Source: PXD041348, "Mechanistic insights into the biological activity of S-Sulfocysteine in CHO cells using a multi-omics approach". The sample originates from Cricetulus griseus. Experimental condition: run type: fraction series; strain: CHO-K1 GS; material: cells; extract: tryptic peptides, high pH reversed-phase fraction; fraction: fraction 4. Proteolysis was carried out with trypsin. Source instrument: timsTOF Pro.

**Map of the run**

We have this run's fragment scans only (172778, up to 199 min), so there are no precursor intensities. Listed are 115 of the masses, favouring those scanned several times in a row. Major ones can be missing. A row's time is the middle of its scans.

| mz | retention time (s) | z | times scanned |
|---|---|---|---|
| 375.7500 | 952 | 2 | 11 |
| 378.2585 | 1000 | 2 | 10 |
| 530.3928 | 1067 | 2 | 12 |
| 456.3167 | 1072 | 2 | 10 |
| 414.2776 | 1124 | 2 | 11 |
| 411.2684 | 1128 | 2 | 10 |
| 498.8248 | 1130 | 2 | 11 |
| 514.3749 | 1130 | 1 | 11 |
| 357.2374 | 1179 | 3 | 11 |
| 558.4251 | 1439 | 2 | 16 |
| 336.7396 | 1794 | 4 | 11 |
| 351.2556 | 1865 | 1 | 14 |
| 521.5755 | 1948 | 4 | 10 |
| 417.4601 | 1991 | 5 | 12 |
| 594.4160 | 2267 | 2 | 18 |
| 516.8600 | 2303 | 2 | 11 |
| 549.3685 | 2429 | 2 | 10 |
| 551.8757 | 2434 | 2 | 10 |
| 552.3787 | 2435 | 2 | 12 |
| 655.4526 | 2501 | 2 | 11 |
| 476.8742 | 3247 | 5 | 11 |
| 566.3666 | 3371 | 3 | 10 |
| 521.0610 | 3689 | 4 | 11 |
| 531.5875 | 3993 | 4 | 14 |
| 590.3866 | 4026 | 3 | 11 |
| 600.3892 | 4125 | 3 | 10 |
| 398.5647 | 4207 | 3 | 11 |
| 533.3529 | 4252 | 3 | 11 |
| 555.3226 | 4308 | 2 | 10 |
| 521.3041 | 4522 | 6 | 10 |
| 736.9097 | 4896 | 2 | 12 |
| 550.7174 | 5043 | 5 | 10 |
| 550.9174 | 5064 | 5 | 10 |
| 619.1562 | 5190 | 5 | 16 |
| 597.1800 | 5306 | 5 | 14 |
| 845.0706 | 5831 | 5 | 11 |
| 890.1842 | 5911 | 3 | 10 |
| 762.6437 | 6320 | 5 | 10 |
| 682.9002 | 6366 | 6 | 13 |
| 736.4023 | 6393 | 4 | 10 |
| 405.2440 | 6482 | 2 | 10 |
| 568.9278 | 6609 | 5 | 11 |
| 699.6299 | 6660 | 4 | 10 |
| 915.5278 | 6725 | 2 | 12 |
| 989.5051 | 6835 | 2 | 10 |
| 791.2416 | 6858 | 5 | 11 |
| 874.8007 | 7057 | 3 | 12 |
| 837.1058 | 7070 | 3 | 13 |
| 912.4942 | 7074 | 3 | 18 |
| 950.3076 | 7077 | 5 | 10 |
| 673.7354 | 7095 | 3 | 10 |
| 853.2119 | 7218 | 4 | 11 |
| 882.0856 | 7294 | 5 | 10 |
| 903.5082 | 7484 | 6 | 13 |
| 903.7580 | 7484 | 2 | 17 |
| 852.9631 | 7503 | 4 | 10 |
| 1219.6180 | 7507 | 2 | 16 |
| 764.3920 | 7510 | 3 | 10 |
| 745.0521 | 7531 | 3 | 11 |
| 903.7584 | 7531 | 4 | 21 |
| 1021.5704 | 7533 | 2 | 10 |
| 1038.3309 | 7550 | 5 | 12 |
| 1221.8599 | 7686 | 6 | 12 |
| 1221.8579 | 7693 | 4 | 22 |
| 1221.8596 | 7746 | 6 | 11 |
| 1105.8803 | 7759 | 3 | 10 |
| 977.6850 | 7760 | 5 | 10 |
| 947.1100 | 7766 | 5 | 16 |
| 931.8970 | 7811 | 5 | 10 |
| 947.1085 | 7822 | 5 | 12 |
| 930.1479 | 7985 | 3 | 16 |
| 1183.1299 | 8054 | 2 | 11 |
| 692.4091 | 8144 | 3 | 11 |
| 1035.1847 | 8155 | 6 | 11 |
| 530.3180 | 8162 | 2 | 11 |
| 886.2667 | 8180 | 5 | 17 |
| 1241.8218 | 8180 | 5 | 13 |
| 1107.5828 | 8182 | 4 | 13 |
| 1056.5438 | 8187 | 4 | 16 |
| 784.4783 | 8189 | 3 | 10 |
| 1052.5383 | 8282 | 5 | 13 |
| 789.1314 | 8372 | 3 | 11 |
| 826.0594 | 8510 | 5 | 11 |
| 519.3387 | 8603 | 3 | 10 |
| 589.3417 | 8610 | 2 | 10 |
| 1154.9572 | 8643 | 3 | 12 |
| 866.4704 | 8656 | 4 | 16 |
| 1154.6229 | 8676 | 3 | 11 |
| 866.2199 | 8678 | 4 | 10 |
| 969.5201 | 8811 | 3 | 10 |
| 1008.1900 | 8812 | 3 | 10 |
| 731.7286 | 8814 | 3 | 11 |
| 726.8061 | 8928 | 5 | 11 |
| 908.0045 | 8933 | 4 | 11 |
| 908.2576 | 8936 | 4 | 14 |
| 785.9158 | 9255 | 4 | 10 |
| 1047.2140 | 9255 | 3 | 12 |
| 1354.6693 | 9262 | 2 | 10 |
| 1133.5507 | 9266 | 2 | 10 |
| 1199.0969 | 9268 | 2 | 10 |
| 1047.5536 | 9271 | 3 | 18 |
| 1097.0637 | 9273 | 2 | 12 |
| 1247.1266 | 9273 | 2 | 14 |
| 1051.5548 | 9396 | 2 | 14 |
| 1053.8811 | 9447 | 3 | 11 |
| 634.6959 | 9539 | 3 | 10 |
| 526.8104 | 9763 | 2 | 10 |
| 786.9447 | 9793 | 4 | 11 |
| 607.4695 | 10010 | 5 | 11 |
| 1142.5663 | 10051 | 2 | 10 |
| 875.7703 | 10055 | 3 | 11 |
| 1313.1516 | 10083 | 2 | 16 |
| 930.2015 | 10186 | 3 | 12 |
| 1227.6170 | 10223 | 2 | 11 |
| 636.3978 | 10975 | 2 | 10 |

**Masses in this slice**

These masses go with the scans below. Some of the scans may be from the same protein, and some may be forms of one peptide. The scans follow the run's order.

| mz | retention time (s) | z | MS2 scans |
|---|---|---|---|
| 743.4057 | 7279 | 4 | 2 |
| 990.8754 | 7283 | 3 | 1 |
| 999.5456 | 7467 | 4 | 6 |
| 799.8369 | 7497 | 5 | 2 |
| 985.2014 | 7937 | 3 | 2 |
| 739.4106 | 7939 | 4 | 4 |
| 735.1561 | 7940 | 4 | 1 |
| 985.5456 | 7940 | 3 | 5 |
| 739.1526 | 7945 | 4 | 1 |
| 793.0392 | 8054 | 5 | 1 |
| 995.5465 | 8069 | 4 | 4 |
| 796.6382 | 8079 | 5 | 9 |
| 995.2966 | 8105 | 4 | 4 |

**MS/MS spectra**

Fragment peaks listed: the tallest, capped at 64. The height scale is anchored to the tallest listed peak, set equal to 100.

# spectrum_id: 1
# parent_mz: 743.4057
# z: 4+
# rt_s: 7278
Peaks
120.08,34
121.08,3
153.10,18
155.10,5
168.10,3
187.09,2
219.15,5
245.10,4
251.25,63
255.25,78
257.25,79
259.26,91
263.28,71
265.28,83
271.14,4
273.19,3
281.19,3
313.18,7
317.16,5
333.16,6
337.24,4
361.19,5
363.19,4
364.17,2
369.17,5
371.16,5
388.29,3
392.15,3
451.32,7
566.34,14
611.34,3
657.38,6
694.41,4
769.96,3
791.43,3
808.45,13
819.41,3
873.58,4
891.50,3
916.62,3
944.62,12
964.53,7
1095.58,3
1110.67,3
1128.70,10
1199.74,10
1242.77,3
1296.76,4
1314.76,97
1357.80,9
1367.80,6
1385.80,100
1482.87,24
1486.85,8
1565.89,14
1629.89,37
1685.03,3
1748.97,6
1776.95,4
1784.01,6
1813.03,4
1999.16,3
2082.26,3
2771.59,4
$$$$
Fragment assignments:
ion	m/z
y1 +K(+304.21)	451.32
y2 +D	566.34
y3 +Q	694.41
y4 +N	808.45
y6 +GV	964.53
y7 +M	1095.58
b3^2 +(+304.21)-RVI	337.24
b5 +IS	873.58
b6 +A	944.62
b8 +PS	1128.70
b9 +A	1199.74
b10 +D	1314.76
b11 +A	1385.80
b12 +P	1482.87
b13 +M(+15.99)	1629.89
b14 +F	1776.95
y4-17	791.43
b10-18	1296.76
b11-18	1367.80
b13-64	1565.89
a6	916.62
a11	1357.80
a14	1748.97
int(GVN)	271.14
int(PSAD)	371.16
imm. F	120.08
First choice: (+304.21)-RVIISAPSADAPM(+15.99)FVMGVNQDK(+304.21) (confidence 95%)
From: Glyceraldehyde-3-phosphate dehydrogenase (GAPDH, P17244)

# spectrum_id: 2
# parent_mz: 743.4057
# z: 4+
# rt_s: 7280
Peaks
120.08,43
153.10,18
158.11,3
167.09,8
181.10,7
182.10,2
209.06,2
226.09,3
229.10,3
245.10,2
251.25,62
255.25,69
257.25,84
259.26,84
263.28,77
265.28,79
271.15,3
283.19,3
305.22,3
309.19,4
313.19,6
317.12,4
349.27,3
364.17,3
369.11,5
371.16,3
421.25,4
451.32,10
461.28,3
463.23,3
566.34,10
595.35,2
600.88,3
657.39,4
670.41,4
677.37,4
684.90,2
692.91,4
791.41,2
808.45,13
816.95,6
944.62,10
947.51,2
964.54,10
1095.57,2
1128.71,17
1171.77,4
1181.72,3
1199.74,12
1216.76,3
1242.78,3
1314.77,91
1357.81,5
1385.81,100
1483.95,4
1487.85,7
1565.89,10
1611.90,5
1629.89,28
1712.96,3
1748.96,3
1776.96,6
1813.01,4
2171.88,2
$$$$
Same precursor as scan 1 and at about the same time. Recurring here: scan 1's b11, b13, b14, y1, y2, y4, y6 and y7.
Fragment assignments:
ion	m/z
y1 +K(+304.21)	451.32
y2 +D	566.34
y4 +NQ	808.45
y6 +GV	964.54
y7 +M	1095.57
b6	944.62
b8 +PS	1128.71
b9 +A	1199.74
b10 +D	1314.77
b11 +A	1385.81
b13 +PM(+15.99)	1629.89
b14 +F	1776.96
y3-17	677.37
y6-17	947.51
b9-18	1181.72
b11-17^2	684.90
b13-64	1565.89
b13-18	1611.90
b14-64	1712.96
a11	1357.81
a14	1748.96
imm. F	120.08
tag ion	305.22
First choice: (+304.21)-RVIISAPSADAPM(+15.99)FVMGVNQDK(+304.21) (confidence 98%)
From: Glyceraldehyde-3-phosphate dehydrogenase (GAPDH, P17244)

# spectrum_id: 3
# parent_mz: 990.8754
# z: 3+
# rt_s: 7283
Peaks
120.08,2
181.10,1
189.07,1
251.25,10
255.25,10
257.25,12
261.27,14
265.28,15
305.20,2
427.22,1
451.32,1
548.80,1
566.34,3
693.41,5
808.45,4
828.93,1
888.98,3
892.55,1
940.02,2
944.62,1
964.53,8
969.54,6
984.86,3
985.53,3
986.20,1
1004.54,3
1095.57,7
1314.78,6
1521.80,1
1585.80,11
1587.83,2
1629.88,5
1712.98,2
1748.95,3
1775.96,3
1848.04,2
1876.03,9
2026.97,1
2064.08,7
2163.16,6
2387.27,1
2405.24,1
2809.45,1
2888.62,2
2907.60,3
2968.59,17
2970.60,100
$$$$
The same neutral mass as scan 1, at another charge and at about the same time. Shared peaks include scan 1's b6, b10, b13, y1, y2, y4, y6 and y7.
Fragment assignments:
ion	m/z
y1 +K(+304.21)	451.32
y2 +D	566.34
y4 +NQ	808.45
y6 +GV	964.53
y7 +M	1095.57
y11	1585.80
y12^2 +A	828.93
y16	2026.97
b6	944.62
b10	1314.78
b11^2 +A	693.41
b13 +PM(+15.99)	1629.88
b14^2 +F	888.98
b15 +V	1876.03
b17 +MG	2064.08
b18 +V	2163.16
b20 +NQ	2405.24
y11-64	1521.80
b20-18	2387.27
a15	1848.04
p-64^3	969.54
p-18^3	984.86
p	2970.60
imm. F	120.08
First choice: (+304.21)-RVIISAPSADAPM(+15.99)FVMGVNQDK(+304.21) (confidence 99%)
From: Glyceraldehyde-3-phosphate dehydrogenase (GAPDH, P17244)

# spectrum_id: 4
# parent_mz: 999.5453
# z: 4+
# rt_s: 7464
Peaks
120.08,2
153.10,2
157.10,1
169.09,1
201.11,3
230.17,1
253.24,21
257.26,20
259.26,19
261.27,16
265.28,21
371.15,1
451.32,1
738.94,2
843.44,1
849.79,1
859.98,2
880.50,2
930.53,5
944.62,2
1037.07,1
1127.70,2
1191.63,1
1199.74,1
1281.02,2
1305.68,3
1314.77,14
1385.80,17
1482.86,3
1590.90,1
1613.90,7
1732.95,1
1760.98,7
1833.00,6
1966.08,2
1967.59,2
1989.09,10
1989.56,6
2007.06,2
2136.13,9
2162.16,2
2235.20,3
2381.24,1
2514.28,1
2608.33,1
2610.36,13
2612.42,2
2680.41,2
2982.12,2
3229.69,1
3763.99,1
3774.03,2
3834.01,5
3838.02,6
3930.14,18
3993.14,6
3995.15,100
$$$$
Compared with scan 3, the neutral mass is about 1024.55 Da heavier. The peaks in common include scan 3's b6, b10 and y1. Moved by the same mass: scan 3's y2 to 1590.90 (y8 here), y4 to 1833.00 (y10 here), y6 to 1989.09 (y12 here), y11 to 2610.36 (y17 here).
Fragment assignments:
ion	m/z
y1 +K(+304.21)	451.32
y5	880.50
y8 +DK(+304.21)Y	1590.90
y9^2 +Q	859.98
y10 +N	1833.00
y12 +GV	1989.09
y13 +M(+15.99)	2136.13
y14 +V	2235.20
y15^2 +F	1191.63
y17 +PM	2610.36
y17^2	1305.68
b6	944.62
b9 +PSA	1199.74
b10 +D	1314.77
b11 +A	1385.80
b12 +P	1482.86
b13 +M	1613.90
b14 +F	1760.98
b15^2 +V	930.53
b16 +M(+15.99)	2007.06
p	3995.15
int(PSAD)	371.15
imm. F	120.08
First choice: (+304.21)-RVIISAPSADAPMFVM(+15.99)GVNQDK(+304.21)YDNSLK(+304.21) (confidence 99%)
From: Glyceraldehyde-3-phosphate dehydrogenase (GAPDH, P17244)

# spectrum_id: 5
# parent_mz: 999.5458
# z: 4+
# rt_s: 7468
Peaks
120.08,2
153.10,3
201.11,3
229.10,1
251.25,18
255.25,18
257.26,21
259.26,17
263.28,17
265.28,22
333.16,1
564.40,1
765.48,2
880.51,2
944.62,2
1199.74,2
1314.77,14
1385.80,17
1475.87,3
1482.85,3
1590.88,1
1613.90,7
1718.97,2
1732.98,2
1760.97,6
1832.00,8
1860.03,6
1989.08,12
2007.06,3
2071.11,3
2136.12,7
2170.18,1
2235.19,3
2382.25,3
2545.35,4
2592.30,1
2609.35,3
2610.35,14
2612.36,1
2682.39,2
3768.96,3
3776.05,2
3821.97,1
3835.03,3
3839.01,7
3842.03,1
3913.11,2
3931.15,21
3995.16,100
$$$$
Same precursor as scan 4 and at about the same time. Recurring here: scan 4's b14, b16, y5, y8, y12, y13, y14 and y17.
Fragment assignments:
ion	m/z
y2 +LK(+304.21)	564.40
y4 +NS	765.48
y5 +D	880.51
y7 +K(+304.21)Y	1475.87
y8 +D	1590.88
y9 +Q	1718.97
y12 +GVN	1989.08
y13 +M(+15.99)	2136.12
y14 +V	2235.19
y15 +F	2382.25
y17 +PM	2610.35
b6	944.62
b9 +PSA	1199.74
b10 +D	1314.77
b11 +A	1385.80
b12 +P	1482.85
b13 +M	1613.90
b14 +F	1760.97
b15 +V	1860.03
b16 +M(+15.99)	2007.06
a14	1732.98
p	3995.16
imm. F	120.08
First choice: (+304.21)-RVIISAPSADAPMFVM(+15.99)GVNQDK(+304.21)YDNSLK(+304.21) (confidence 99%)
From: Glyceraldehyde-3-phosphate dehydrogenase (GAPDH, P17244)

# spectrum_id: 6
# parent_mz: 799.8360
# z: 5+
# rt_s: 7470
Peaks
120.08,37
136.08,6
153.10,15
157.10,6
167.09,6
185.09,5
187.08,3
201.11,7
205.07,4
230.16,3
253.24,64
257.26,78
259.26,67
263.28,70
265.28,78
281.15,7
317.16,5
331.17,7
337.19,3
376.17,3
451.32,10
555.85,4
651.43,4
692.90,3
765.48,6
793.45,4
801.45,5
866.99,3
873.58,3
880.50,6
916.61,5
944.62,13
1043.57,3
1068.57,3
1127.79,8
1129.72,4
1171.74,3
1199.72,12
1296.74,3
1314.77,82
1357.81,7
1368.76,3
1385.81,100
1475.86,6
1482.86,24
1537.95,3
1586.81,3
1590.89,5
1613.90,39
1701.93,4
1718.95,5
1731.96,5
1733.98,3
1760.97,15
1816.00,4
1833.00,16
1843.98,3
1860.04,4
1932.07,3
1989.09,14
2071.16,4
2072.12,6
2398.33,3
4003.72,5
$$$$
Same neutral mass as scan 4, at another charge and at about the same time. Recurring here: scan 4's b12, b13, b14, y1, y5, y8, y10 and y12.
Fragment assignments:
ion	m/z
y1 +K(+304.21)	451.32
y3 +SL	651.43
y4 +N	765.48
y5 +D	880.50
y6 +Y	1043.57
y7 +K(+304.21)	1475.86
y8 +D	1590.89
y9 +Q	1718.95
y10 +N	1833.00
y11 +V	1932.07
y12 +G	1989.09
y13^2 +M(+15.99)	1068.57
b5	873.58
b6 +A	944.62
b10	1314.77
b11 +A	1385.81
b12 +P	1482.86
b13 +M	1613.90
b14 +F	1760.97
b15 +V	1860.04
y9-17	1701.93
y13-64	2072.12
b8-18^2	555.85
b10-18	1296.74
a11	1357.81
int(PS)	185.09
int(PMF)	376.17
imm. F	120.08
imm. Y	136.08
First choice: (+304.21)-RVIISAPSADAPMFVM(+15.99)GVNQDK(+304.21)YDNSLK(+304.21) (confidence 99%)
From: Glyceraldehyde-3-phosphate dehydrogenase (GAPDH, P17244)

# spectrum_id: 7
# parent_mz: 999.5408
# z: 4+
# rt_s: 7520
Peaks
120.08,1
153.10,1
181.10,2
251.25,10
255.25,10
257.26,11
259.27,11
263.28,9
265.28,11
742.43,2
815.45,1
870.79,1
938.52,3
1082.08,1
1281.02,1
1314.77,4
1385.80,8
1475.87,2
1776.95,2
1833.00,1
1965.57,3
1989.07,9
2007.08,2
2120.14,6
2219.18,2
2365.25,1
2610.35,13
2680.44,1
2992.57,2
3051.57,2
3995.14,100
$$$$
The same neutral mass as scan 6, in a different charge state. A modification may sit on another residue here, which would move the fragments between the two sites. Shared peaks include that scan's b10, b11, y7, y10 and y12.
Fragment assignments:
ion	m/z
y7	1475.87
y10 +NQD	1833.00
y12 +GV	1989.07
y13 +M	2120.14
y14 +V	2219.18
y17 +PM(+15.99)F	2610.35
y17^3	870.79
y22	3051.57
b10	1314.77
b11 +A	1385.80
b13^2 +PM(+15.99)	815.45
b14 +F	1776.95
b15^2 +V	938.52
b16 +M	2007.08
b18^2 +GV	1082.08
p	3995.14
imm. F	120.08
First choice: (+304.21)-RVIISAPSADAPM(+15.99)FVMGVNQDK(+304.21)YDNSLK(+304.21) (confidence 90%)
From: Glyceraldehyde-3-phosphate dehydrogenase (GAPDH, P17244)

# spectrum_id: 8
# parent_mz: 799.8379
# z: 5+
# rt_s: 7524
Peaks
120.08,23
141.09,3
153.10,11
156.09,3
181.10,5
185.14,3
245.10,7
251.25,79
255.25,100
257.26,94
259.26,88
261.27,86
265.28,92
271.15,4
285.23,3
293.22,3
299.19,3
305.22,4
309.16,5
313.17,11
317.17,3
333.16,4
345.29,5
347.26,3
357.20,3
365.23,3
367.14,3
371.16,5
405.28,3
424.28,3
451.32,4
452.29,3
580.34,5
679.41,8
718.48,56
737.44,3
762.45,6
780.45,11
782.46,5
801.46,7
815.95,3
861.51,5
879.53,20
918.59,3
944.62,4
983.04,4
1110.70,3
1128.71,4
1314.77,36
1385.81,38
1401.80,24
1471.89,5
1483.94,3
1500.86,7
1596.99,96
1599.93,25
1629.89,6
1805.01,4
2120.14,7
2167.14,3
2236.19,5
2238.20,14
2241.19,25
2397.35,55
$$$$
The same neutral mass as scan 5, at another charge. A modification may sit on another residue here, which would move the fragments between the two sites. Recurring here: scan 5's b6, b10 and b11.
Fragment assignments:
ion	m/z
y1 +K(+304.21)	451.32
y13	2120.14
b6	944.62
b8 +PS	1128.71
b10 +AD	1314.77
b11 +A	1385.81
b13 +PM(+15.99)	1629.89
b8-18	1110.70
imm. F	120.08
tag ion	305.22
First choice: (+304.21)-RVIISAPSADAPM(+15.99)FVMGVNQDK(+304.21)YDNSLK(+304.21) (confidence 85%)
From: Glyceraldehyde-3-phosphate dehydrogenase (GAPDH, P17244)
Probably mixed in: (+304.21)-FQVTVPGIK(+304.21) (2+, m/z 799.00): b2 580.34, b3 679.41, y4 718.48, b5 879.53, y6 918.59

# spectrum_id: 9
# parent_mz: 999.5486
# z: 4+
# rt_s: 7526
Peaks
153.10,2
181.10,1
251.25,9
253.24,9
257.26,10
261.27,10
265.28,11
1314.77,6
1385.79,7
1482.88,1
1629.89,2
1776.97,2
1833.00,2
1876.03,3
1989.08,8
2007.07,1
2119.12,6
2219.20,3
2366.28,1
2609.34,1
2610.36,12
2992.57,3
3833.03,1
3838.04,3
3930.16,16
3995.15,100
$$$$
The same precursor as scan 5. A modification may sit on another residue here, which would move the fragments between the two sites. Shared peaks include scan 5's b10, b11, b12, b16, y12 and y17.
Fragment assignments:
ion	m/z
y10	1833.00
y12 +GV	1989.08
y14 +VM	2219.20
y15 +F	2366.28
y17 +PM(+15.99)	2610.36
b10	1314.77
b11 +A	1385.79
b12 +P	1482.88
b13 +M(+15.99)	1629.89
b14 +F	1776.97
b15 +V	1876.03
b16 +M	2007.07
p	3995.15
First choice: (+304.21)-RVIISAPSADAPM(+15.99)FVMGVNQDK(+304.21)YDNSLK(+304.21) (confidence 90%)
From: Glyceraldehyde-3-phosphate dehydrogenase (GAPDH, P17244)

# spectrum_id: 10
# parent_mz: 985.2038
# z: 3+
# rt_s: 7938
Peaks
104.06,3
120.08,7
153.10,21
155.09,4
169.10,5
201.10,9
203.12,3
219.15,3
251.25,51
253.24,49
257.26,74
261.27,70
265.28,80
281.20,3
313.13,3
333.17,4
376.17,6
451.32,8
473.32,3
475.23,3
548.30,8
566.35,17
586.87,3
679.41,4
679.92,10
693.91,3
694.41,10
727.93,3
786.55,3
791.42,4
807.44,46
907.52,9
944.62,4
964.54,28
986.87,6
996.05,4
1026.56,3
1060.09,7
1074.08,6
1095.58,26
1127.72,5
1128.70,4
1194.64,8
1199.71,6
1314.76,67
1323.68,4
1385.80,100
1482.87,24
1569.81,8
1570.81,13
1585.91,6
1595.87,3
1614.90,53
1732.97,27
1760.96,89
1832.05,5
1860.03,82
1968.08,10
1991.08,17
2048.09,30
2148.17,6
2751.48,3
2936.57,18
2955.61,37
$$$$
Fragment assignments: no assignments
First choice: unknown

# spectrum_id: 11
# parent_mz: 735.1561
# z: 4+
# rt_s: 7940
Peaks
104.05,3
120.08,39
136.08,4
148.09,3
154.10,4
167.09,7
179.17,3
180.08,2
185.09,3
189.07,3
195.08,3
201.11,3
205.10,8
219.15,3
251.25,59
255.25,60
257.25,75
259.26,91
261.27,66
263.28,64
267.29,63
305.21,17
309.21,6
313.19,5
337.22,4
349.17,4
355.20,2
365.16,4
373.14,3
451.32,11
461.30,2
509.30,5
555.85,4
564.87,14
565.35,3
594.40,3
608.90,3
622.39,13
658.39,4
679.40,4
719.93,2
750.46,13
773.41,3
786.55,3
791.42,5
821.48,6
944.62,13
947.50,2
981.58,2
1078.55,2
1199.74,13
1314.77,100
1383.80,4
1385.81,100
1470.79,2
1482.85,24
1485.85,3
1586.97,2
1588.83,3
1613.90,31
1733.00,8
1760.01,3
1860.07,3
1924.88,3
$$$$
Fragment assignments:
ion	m/z
y1 +K(+304.21)	451.32
y4 +N(-17.03)QD	791.42
y6 +GV	947.50
y7 +M	1078.55
b4	786.55
b6 +SA	944.62
b9 +PSA	1199.74
b10 +D	1314.77
b11 +A	1385.81
b12 +P	1482.85
b13 +M	1613.90
y4-18	773.41
b8-18^2	555.85
imm. M	104.05
imm. F	120.08
tag ion	305.21
First choice: (+304.21)-RVIISAPSADAPMFVMGVN(-17.03)QDK(+304.21) (confidence 25%); (+304.21)-RVIISAPSADAPMFVMGVNQ(-17.03)DK(+304.21) (confidence 15%)
From: Glyceraldehyde-3-phosphate dehydrogenase (GAPDH, P17244), if the peptide is right

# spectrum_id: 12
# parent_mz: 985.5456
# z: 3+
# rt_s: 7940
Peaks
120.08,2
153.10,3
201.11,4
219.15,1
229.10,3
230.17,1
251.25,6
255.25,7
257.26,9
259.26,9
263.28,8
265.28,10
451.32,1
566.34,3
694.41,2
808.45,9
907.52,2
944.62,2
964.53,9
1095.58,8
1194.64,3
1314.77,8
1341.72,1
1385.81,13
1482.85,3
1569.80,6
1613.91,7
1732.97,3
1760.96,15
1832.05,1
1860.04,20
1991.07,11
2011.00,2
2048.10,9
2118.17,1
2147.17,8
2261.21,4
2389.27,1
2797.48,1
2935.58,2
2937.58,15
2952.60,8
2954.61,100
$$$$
Relative to scan 1, this peptide measures about 15.98 Da lighter. The peaks in common include that scan's b11, b12, y1, y2, y3, y4, y6 and y7. Moved by the same mass: that scan's b13 to 1613.91, b14 to 1760.96.
Fragment assignments:
ion	m/z
y1 +K(+304.21)	451.32
y2 +D	566.34
y3 +Q	694.41
y4 +N	808.45
y5 +V	907.52
y6 +G	964.53
y7 +M	1095.58
y8 +V	1194.64
y9 +F	1341.72
y11 +PM	1569.80
y16	2011.00
b6	944.62
b10	1314.77
b11 +A	1385.81
b12 +P	1482.85
b13 +M	1613.91
b14 +F	1760.96
b15 +V	1860.04
b16 +M	1991.07
b17 +G	2048.10
b18 +V	2147.17
b19 +N	2261.21
b20 +Q	2389.27
a14	1732.97
a15	1832.05
p	2954.61
int(PM-28)	201.11
int(PM)	229.10
imm. F	120.08
First choice: (+304.21)-RVIISAPSADAPMFVMGVNQDK(+304.21) (confidence 99%)
From: Glyceraldehyde-3-phosphate dehydrogenase (GAPDH, P17244)

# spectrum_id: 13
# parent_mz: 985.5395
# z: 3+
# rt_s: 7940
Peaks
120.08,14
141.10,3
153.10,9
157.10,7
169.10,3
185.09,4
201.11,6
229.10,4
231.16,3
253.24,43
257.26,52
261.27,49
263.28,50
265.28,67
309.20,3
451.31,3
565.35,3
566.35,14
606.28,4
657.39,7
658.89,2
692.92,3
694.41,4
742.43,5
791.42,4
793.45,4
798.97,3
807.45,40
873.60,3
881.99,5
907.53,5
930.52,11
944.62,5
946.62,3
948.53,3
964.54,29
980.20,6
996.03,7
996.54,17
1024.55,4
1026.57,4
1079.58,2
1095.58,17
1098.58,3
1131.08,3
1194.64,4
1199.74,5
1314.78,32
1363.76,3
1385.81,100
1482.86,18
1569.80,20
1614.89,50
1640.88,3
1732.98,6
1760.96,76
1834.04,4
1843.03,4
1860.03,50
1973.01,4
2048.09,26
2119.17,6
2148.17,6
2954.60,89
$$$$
Same precursor as scan 12 and at about the same time. Shared peaks include scan 12's b17, y2, y3, y5, y6, y7, y8 and y11.
Fragment assignments:
ion	m/z
y2 +DK(+304.21)	566.35
y3 +Q	694.41
y5 +VN	907.53
y6 +G	964.54
y7 +M	1095.58
y8 +V	1194.64
y11 +PMF	1569.80
b1^2 +(+304.21)-R	231.16
b5	873.60
b6 +A	944.62
b9 +PSA	1199.74
b10 +D	1314.78
b11 +A	1385.81
b12 +P	1482.86
b13^2 +M	807.45
b14 +F	1760.96
b15 +V	1860.03
b15^2	930.52
b16^2 +M	996.03
b17 +G	2048.09
b17^2	1024.55
y4-17	791.42
b15-17	1843.03
p	2954.60
int(AP-28)	141.10
int(AP)	169.10
int(PS)	185.09
int(PM)	229.10
int(PMFVM)	606.28
imm. F	120.08
First choice: (+304.21)-RVIISAPSADAPMFVMGVNQDK(+304.21) (confidence 99%)
From: Glyceraldehyde-3-phosphate dehydrogenase (GAPDH, P17244)

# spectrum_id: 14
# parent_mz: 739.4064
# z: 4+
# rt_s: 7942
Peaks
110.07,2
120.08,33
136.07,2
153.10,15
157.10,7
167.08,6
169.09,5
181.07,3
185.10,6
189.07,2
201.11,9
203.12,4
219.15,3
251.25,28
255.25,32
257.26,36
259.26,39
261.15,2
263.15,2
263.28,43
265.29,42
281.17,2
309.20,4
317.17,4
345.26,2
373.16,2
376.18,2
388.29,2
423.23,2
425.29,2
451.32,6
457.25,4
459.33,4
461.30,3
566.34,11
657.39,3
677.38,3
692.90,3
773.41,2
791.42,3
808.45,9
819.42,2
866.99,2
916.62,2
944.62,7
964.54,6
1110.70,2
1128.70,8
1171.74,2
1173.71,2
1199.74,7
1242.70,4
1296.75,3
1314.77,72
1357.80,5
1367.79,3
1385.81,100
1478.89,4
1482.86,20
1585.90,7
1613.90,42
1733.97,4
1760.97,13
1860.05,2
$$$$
The same neutral mass as scan 13, in a different charge state and at about the same time. The peaks in common include scan 13's b9, b10, b11, b12, b14, b15, y2 and y6.
Fragment assignments:
ion	m/z
y1 +K(+304.21)	451.32
y2 +D	566.34
y4 +NQ	808.45
y6 +GV	964.54
b6	944.62
b8 +PS	1128.70
b9 +A	1199.74
b10 +D	1314.77
b11 +A	1385.81
b12 +P	1482.86
b13 +M	1613.90
b14 +F	1760.97
b15 +V	1860.05
y3-17	677.38
y4-17	791.42
b8-18	1110.70
b10-18	1296.75
b11-18	1367.79
a9	1171.74
a13	1585.90
int(GV)	157.10
int(MG)	189.07
imm. F	120.08
First choice: (+304.21)-RVIISAPSADAPMFVMGVNQDK(+304.21) (confidence 99%)
From: Glyceraldehyde-3-phosphate dehydrogenase (GAPDH, P17244)

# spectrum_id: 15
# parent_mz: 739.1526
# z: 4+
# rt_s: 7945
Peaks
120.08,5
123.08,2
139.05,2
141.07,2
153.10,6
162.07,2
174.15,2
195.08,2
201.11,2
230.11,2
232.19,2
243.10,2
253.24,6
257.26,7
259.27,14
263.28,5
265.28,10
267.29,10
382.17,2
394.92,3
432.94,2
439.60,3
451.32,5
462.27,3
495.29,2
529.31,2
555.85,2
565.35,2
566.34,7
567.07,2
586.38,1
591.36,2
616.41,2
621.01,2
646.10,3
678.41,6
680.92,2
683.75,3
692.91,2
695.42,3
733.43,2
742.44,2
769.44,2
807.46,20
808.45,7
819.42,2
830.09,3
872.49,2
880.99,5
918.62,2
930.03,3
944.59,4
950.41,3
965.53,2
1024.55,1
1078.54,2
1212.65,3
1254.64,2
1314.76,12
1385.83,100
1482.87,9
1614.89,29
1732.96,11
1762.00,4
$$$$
Fragment assignments: no assignments
First choice: unknown

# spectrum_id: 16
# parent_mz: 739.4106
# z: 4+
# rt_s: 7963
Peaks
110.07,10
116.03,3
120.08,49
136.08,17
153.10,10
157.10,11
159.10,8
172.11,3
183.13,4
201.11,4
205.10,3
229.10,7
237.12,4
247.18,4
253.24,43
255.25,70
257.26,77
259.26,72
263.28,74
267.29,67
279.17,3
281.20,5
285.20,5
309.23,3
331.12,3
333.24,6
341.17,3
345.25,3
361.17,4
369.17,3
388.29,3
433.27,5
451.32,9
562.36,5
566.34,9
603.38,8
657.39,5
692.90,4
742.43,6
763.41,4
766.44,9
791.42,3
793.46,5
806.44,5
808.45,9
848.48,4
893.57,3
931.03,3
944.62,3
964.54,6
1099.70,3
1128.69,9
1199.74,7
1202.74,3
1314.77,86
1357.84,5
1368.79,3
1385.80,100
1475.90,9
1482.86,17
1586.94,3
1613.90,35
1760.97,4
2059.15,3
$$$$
The same neutral mass as scan 12, at another charge and at about the same time. Recurring here: scan 12's b11, b12, b13, b14, y1, y2, y4 and y6.
Fragment assignments:
ion	m/z
y1 +K(+304.21)	451.32
y2 +D	566.34
y4 +NQ	808.45
y6 +GV	964.54
b6	944.62
b9 +PSA	1199.74
b10 +D	1314.77
b11 +A	1385.80
b12 +P	1482.86
b13 +M	1613.90
b14 +F	1760.97
y4-17	791.42
b11-17	1368.79
imm. F	120.08
First choice: (+304.21)-RVIISAPSADAPMFVMGVNQDK(+304.21) (confidence 99%)
From: Glyceraldehyde-3-phosphate dehydrogenase (GAPDH, P17244)

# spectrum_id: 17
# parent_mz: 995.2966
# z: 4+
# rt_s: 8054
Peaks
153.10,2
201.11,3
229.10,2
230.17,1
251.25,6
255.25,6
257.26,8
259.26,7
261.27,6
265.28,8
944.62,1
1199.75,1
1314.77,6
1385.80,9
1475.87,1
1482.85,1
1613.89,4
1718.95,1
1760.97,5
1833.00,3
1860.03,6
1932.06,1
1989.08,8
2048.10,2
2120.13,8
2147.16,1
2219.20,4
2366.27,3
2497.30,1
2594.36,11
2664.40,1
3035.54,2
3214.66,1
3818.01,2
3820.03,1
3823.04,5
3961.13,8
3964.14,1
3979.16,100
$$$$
Fragment assignments: no assignments
First choice: unidentified

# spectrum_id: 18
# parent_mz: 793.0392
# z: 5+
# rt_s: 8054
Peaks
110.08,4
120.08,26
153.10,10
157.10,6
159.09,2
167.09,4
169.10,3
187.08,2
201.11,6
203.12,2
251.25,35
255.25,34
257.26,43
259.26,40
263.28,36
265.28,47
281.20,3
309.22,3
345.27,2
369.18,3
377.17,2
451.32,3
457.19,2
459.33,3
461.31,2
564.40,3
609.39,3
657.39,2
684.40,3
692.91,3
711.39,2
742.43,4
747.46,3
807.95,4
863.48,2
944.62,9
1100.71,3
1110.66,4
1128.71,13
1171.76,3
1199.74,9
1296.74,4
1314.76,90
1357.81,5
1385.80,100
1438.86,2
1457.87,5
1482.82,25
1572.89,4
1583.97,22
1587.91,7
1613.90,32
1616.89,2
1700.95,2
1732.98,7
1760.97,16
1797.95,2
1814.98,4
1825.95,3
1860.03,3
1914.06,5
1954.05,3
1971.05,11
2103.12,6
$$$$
Against scan 6, the neutral mass is about 33.98 Da lighter. Recurring here: scan 6's b6, b10, b11, b13, b14, b15 and y1.
Fragment assignments:
ion	m/z
y1 +K(+304.21)	451.32
y2 +L	564.40
y4 +NS(-18.01)	747.46
y7 +K(+304.21)YD	1457.87
y8 +D	1572.89
y9 +Q	1700.95
y10 +N	1814.98
y11 +V	1914.06
y12 +G	1971.05
b1 +(+304.21)-R	461.31
b6	944.62
b8 +PS	1128.71
b9 +A	1199.74
b10 +D	1314.76
b11 +A	1385.80
b13 +PM	1613.90
b14 +F	1760.97
b15 +V	1860.03
y10-17	1797.95
y12-17	1954.05
b10-18	1296.74
b11-18^2	684.40
a8	1100.71
a11	1357.81
a14	1732.98
int(AP)	169.10
int(DK(+304.21)Y)	711.39
imm. F	120.08
First choice: (+304.21)-RVIISAPSADAPMFVMGVNQDK(+304.21)YDNS(-18.01)LK(+304.21) (confidence 60%); (+304.21)-RVIISAPSADAPMFVMGVNQDK(+304.21)YD(-18.01)NSLK(+304.21) (confidence 15%); (+304.21)-RVIISAPSADAPMFVMGVNQD(-18.01)K(+304.21)YDNSLK(+304.21) (confidence 10%)
From: Glyceraldehyde-3-phosphate dehydrogenase (GAPDH, P17244)

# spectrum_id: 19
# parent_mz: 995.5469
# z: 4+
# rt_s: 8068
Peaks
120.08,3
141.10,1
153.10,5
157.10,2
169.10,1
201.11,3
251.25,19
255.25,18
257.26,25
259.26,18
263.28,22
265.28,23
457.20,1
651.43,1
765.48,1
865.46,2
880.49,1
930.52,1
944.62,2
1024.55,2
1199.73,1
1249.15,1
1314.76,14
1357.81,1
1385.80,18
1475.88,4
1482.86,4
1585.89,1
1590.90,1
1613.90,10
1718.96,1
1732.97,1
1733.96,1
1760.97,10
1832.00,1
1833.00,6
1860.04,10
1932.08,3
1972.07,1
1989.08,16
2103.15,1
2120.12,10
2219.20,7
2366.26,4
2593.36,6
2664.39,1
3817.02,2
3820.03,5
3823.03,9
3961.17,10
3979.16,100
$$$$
Relative to scan 7, the neutral mass is about 15.98 Da lighter. Recurring here: scan 7's b10, b11, y7, y10, y12, y13 and y14. Shifted by that mass, divided by the ion's charge: scan 7's b14 to 1760.97, b15^2 to 930.52, y17^3 to 865.46.
Fragment assignments:
ion	m/z
y3 +SLK(+304.21)	651.43
y4 +N	765.48
y7 +K(+304.21)YD	1475.88
y8 +D	1590.90
y9 +Q	1718.96
y10 +N	1833.00
y11 +V	1932.08
y12 +G	1989.08
y13 +M	2120.12
y14 +V	2219.20
y15 +F	2366.26
y16^2 +M	1249.15
y17^3 +P	865.46
b6	944.62
b9 +PSA	1199.73
b10 +D	1314.76
b11 +A	1385.80
b12 +P	1482.86
b13 +M	1613.90
b14 +F	1760.97
b15 +V	1860.04
b15^2	930.52
b17^2 +MG	1024.55
y12-17	1972.07
a11	1357.81
a14	1732.97
p	3979.16
imm. F	120.08
a14 isotope	1733.96
First choice: (+304.21)-RVIISAPSADAPMFVMGVNQDK(+304.21)YDNSLK(+304.21) (confidence 99%)
From: Glyceraldehyde-3-phosphate dehydrogenase (GAPDH, P17244)

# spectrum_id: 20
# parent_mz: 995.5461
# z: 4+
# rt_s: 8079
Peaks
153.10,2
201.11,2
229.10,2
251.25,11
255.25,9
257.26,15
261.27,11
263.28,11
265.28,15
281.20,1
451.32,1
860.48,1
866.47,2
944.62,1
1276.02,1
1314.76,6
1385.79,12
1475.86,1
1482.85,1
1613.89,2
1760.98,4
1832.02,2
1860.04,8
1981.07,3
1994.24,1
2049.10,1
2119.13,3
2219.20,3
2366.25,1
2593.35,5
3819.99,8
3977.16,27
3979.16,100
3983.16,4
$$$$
The same precursor as scan 19 and at about the same time. Recurring here: that scan's b11, b12, b13, b14, b15, y7, y14 and y15.
Fragment assignments:
ion	m/z
y1 +K(+304.21)	451.32
y7	1475.86
y14	2219.20
y15 +F	2366.25
b6	944.62
b10	1314.76
b11 +A	1385.79
b12 +P	1482.85
b13 +M	1613.89
b14 +F	1760.98
b15 +V	1860.04
p	3979.16
First choice: (+304.21)-RVIISAPSADAPMFVMGVNQDK(+304.21)YDNSLK(+304.21) (confidence 90%)
From: Glyceraldehyde-3-phosphate dehydrogenase (GAPDH, P17244)

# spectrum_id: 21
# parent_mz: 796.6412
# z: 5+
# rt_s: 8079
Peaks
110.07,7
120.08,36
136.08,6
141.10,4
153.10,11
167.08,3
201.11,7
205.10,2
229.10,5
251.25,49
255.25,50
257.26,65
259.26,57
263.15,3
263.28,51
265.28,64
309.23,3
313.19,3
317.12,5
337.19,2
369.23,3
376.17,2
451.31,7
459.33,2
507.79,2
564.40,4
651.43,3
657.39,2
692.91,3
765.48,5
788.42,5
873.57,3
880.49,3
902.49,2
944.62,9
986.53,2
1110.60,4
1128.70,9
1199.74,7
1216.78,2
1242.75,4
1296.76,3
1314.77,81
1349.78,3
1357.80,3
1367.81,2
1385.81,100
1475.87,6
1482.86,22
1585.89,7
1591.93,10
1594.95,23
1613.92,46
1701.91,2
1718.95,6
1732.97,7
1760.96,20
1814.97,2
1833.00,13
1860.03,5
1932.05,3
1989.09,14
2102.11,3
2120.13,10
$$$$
Same neutral mass as scan 19, at another charge and at about the same time. Recurring here: that scan's y3, y4, y7, y9, y10, y11, y12 and y13.
Fragment assignments:
ion	m/z
y1 +K(+304.21)	451.31
y2 +L	564.40
y3 +S	651.43
y4 +N	765.48
y5 +D	880.49
y7 +K(+304.21)Y	1475.87
y9 +QD	1718.95
y10 +N	1833.00
y11 +V	1932.05
y12 +G	1989.09
y13 +M	2120.13
b5	873.57
b6 +A	944.62
b8 +PS	1128.70
b9 +A	1199.74
b10 +D	1314.77
b11 +A	1385.81
b12 +P	1482.86
b13 +M	1613.92
b14 +F	1760.96
b15 +V	1860.03
y9-17	1701.91
y10-18	1814.97
y12-17^2	986.53
y13-18	2102.11
b10-18	1296.76
b11-18	1367.81
a11	1357.80
a14	1732.97
int(PM)	229.10
int(PMF)	376.17
imm. F	120.08
imm. Y	136.08
First choice: (+304.21)-RVIISAPSADAPMFVMGVNQDK(+304.21)YDNSLK(+304.21) (confidence 99%)
From: Glyceraldehyde-3-phosphate dehydrogenase (GAPDH, P17244)

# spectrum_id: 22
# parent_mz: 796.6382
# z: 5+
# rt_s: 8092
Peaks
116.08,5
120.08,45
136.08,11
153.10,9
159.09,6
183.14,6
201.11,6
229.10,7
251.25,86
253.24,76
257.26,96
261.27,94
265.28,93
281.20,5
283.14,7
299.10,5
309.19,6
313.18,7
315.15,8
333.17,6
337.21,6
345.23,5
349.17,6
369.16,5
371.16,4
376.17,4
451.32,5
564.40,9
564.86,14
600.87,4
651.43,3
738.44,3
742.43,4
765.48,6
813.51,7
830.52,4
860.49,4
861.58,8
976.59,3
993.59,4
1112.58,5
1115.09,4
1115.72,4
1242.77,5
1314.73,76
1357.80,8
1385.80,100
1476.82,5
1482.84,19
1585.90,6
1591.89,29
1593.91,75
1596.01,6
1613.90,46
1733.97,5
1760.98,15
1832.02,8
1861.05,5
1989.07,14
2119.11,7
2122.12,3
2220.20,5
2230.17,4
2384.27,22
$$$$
Same neutral mass as scan 20, in a different charge state and at about the same time. Shared peaks include scan 20's b11, b12, b13, b14 and y1.
Fragment assignments:
ion	m/z
y1 +K(+304.21)	451.32
y2 +L	564.40
y3 +S	651.43
y4 +N	765.48
y7^2 +K(+304.21)YD	738.44
y12	1989.07
b8^2	564.86
b11 +ADA	1385.80
b12 +P	1482.84
b13 +M	1613.90
b14 +F	1760.98
a11	1357.80
a13	1585.90
imm. F	120.08
imm. Y	136.08
First choice: (+304.21)-RVIISAPSADAPMFVMGVNQDK(+304.21)YDNSLK(+304.21) (confidence 90%)
From: Glyceraldehyde-3-phosphate dehydrogenase (GAPDH, P17244)

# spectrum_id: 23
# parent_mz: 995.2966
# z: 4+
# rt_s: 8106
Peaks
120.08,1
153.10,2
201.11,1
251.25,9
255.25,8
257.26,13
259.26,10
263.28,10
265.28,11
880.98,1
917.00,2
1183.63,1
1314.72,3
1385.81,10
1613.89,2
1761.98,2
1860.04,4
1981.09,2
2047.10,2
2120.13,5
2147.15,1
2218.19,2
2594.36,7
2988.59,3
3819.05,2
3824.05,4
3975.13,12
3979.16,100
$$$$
Fragment assignments:
ion	m/z
y14	2218.19
b11	1385.81
b13 +PM	1613.89
b14^2 +F	880.98
b15 +V	1860.04
b17-17	2047.10
imm. F	120.08
First choice: (+304.21)-RVIISAPSADAPMFVM(+15.99)GVN(-17.03)QDK(+304.21)YDNSLK(+304.21) (confidence 10%); (+304.21)-RVIISAPSADAPMFVM(+15.99)GVNQDK(+304.21)YDN(-17.03)SLK(+304.21) (confidence 10%); (+304.21)-RVIISAPSADAPMFVM(+15.99)GVNQ(-17.03)DK(+304.21)YDNSLK(+304.21) (confidence 5%)
From: Glyceraldehyde-3-phosphate dehydrogenase (GAPDH, P17244), if the peptide is right

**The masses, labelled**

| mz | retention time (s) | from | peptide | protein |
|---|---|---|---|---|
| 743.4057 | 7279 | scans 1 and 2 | (+304.21)-RVIISAPSADAPM(+15.99)FVMGVNQDK(+304.21) | GAPDH |
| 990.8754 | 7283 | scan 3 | (+304.21)-RVIISAPSADAPM(+15.99)FVMGVNQDK(+304.21) | GAPDH |
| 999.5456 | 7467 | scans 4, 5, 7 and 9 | (+304.21)-RVIISAPSADAPMFVM(+15.99)GVNQDK(+304.21)YDNSLK(+304.21) | GAPDH |
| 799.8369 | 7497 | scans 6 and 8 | (+304.21)-RVIISAPSADAPMFVM(+15.99)GVNQDK(+304.21)YDNSLK(+304.21) | GAPDH |
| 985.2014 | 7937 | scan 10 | unassigned | - |
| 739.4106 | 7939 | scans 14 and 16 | (+304.21)-RVIISAPSADAPMFVMGVNQDK(+304.21) | GAPDH |
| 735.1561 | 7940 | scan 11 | (+304.21)-RVIISAPSADAPMFVMGVN(-17.03)QDK(+304.21) (only a guess) | GAPDH, if the peptide is right |
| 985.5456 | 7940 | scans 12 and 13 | (+304.21)-RVIISAPSADAPMFVMGVNQDK(+304.21) | GAPDH |
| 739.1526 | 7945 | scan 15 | unassigned | - |
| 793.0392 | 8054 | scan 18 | (+304.21)-RVIISAPSADAPMFVMGVNQDK(+304.21)YDNS(-18.01)LK(+304.21) (site uncertain) | GAPDH |
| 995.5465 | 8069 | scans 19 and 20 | (+304.21)-RVIISAPSADAPMFVMGVNQDK(+304.21)YDNSLK(+304.21) | GAPDH |
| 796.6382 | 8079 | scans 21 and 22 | (+304.21)-RVIISAPSADAPMFVMGVNQDK(+304.21)YDNSLK(+304.21) | GAPDH |
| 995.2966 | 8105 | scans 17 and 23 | (+304.21)-RVIISAPSADAPMFVM(+15.99)GVN(-17.03)QDK(+304.21)YDNSLK(+304.21) (only a guess) | GAPDH, if the peptide is right |

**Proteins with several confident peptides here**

- Scans 1, 2, 3, 4, 5, 6, 7, 8, 9, 12, 13, 14, 16, 18, 19, 20, 21 and 22: 2 peptides of Glyceraldehyde-3-phosphate dehydrogenase (GAPDH, P17244). These scans cover residues 116-143 of its 333 residues. Scans 11 and 23 may belong here too.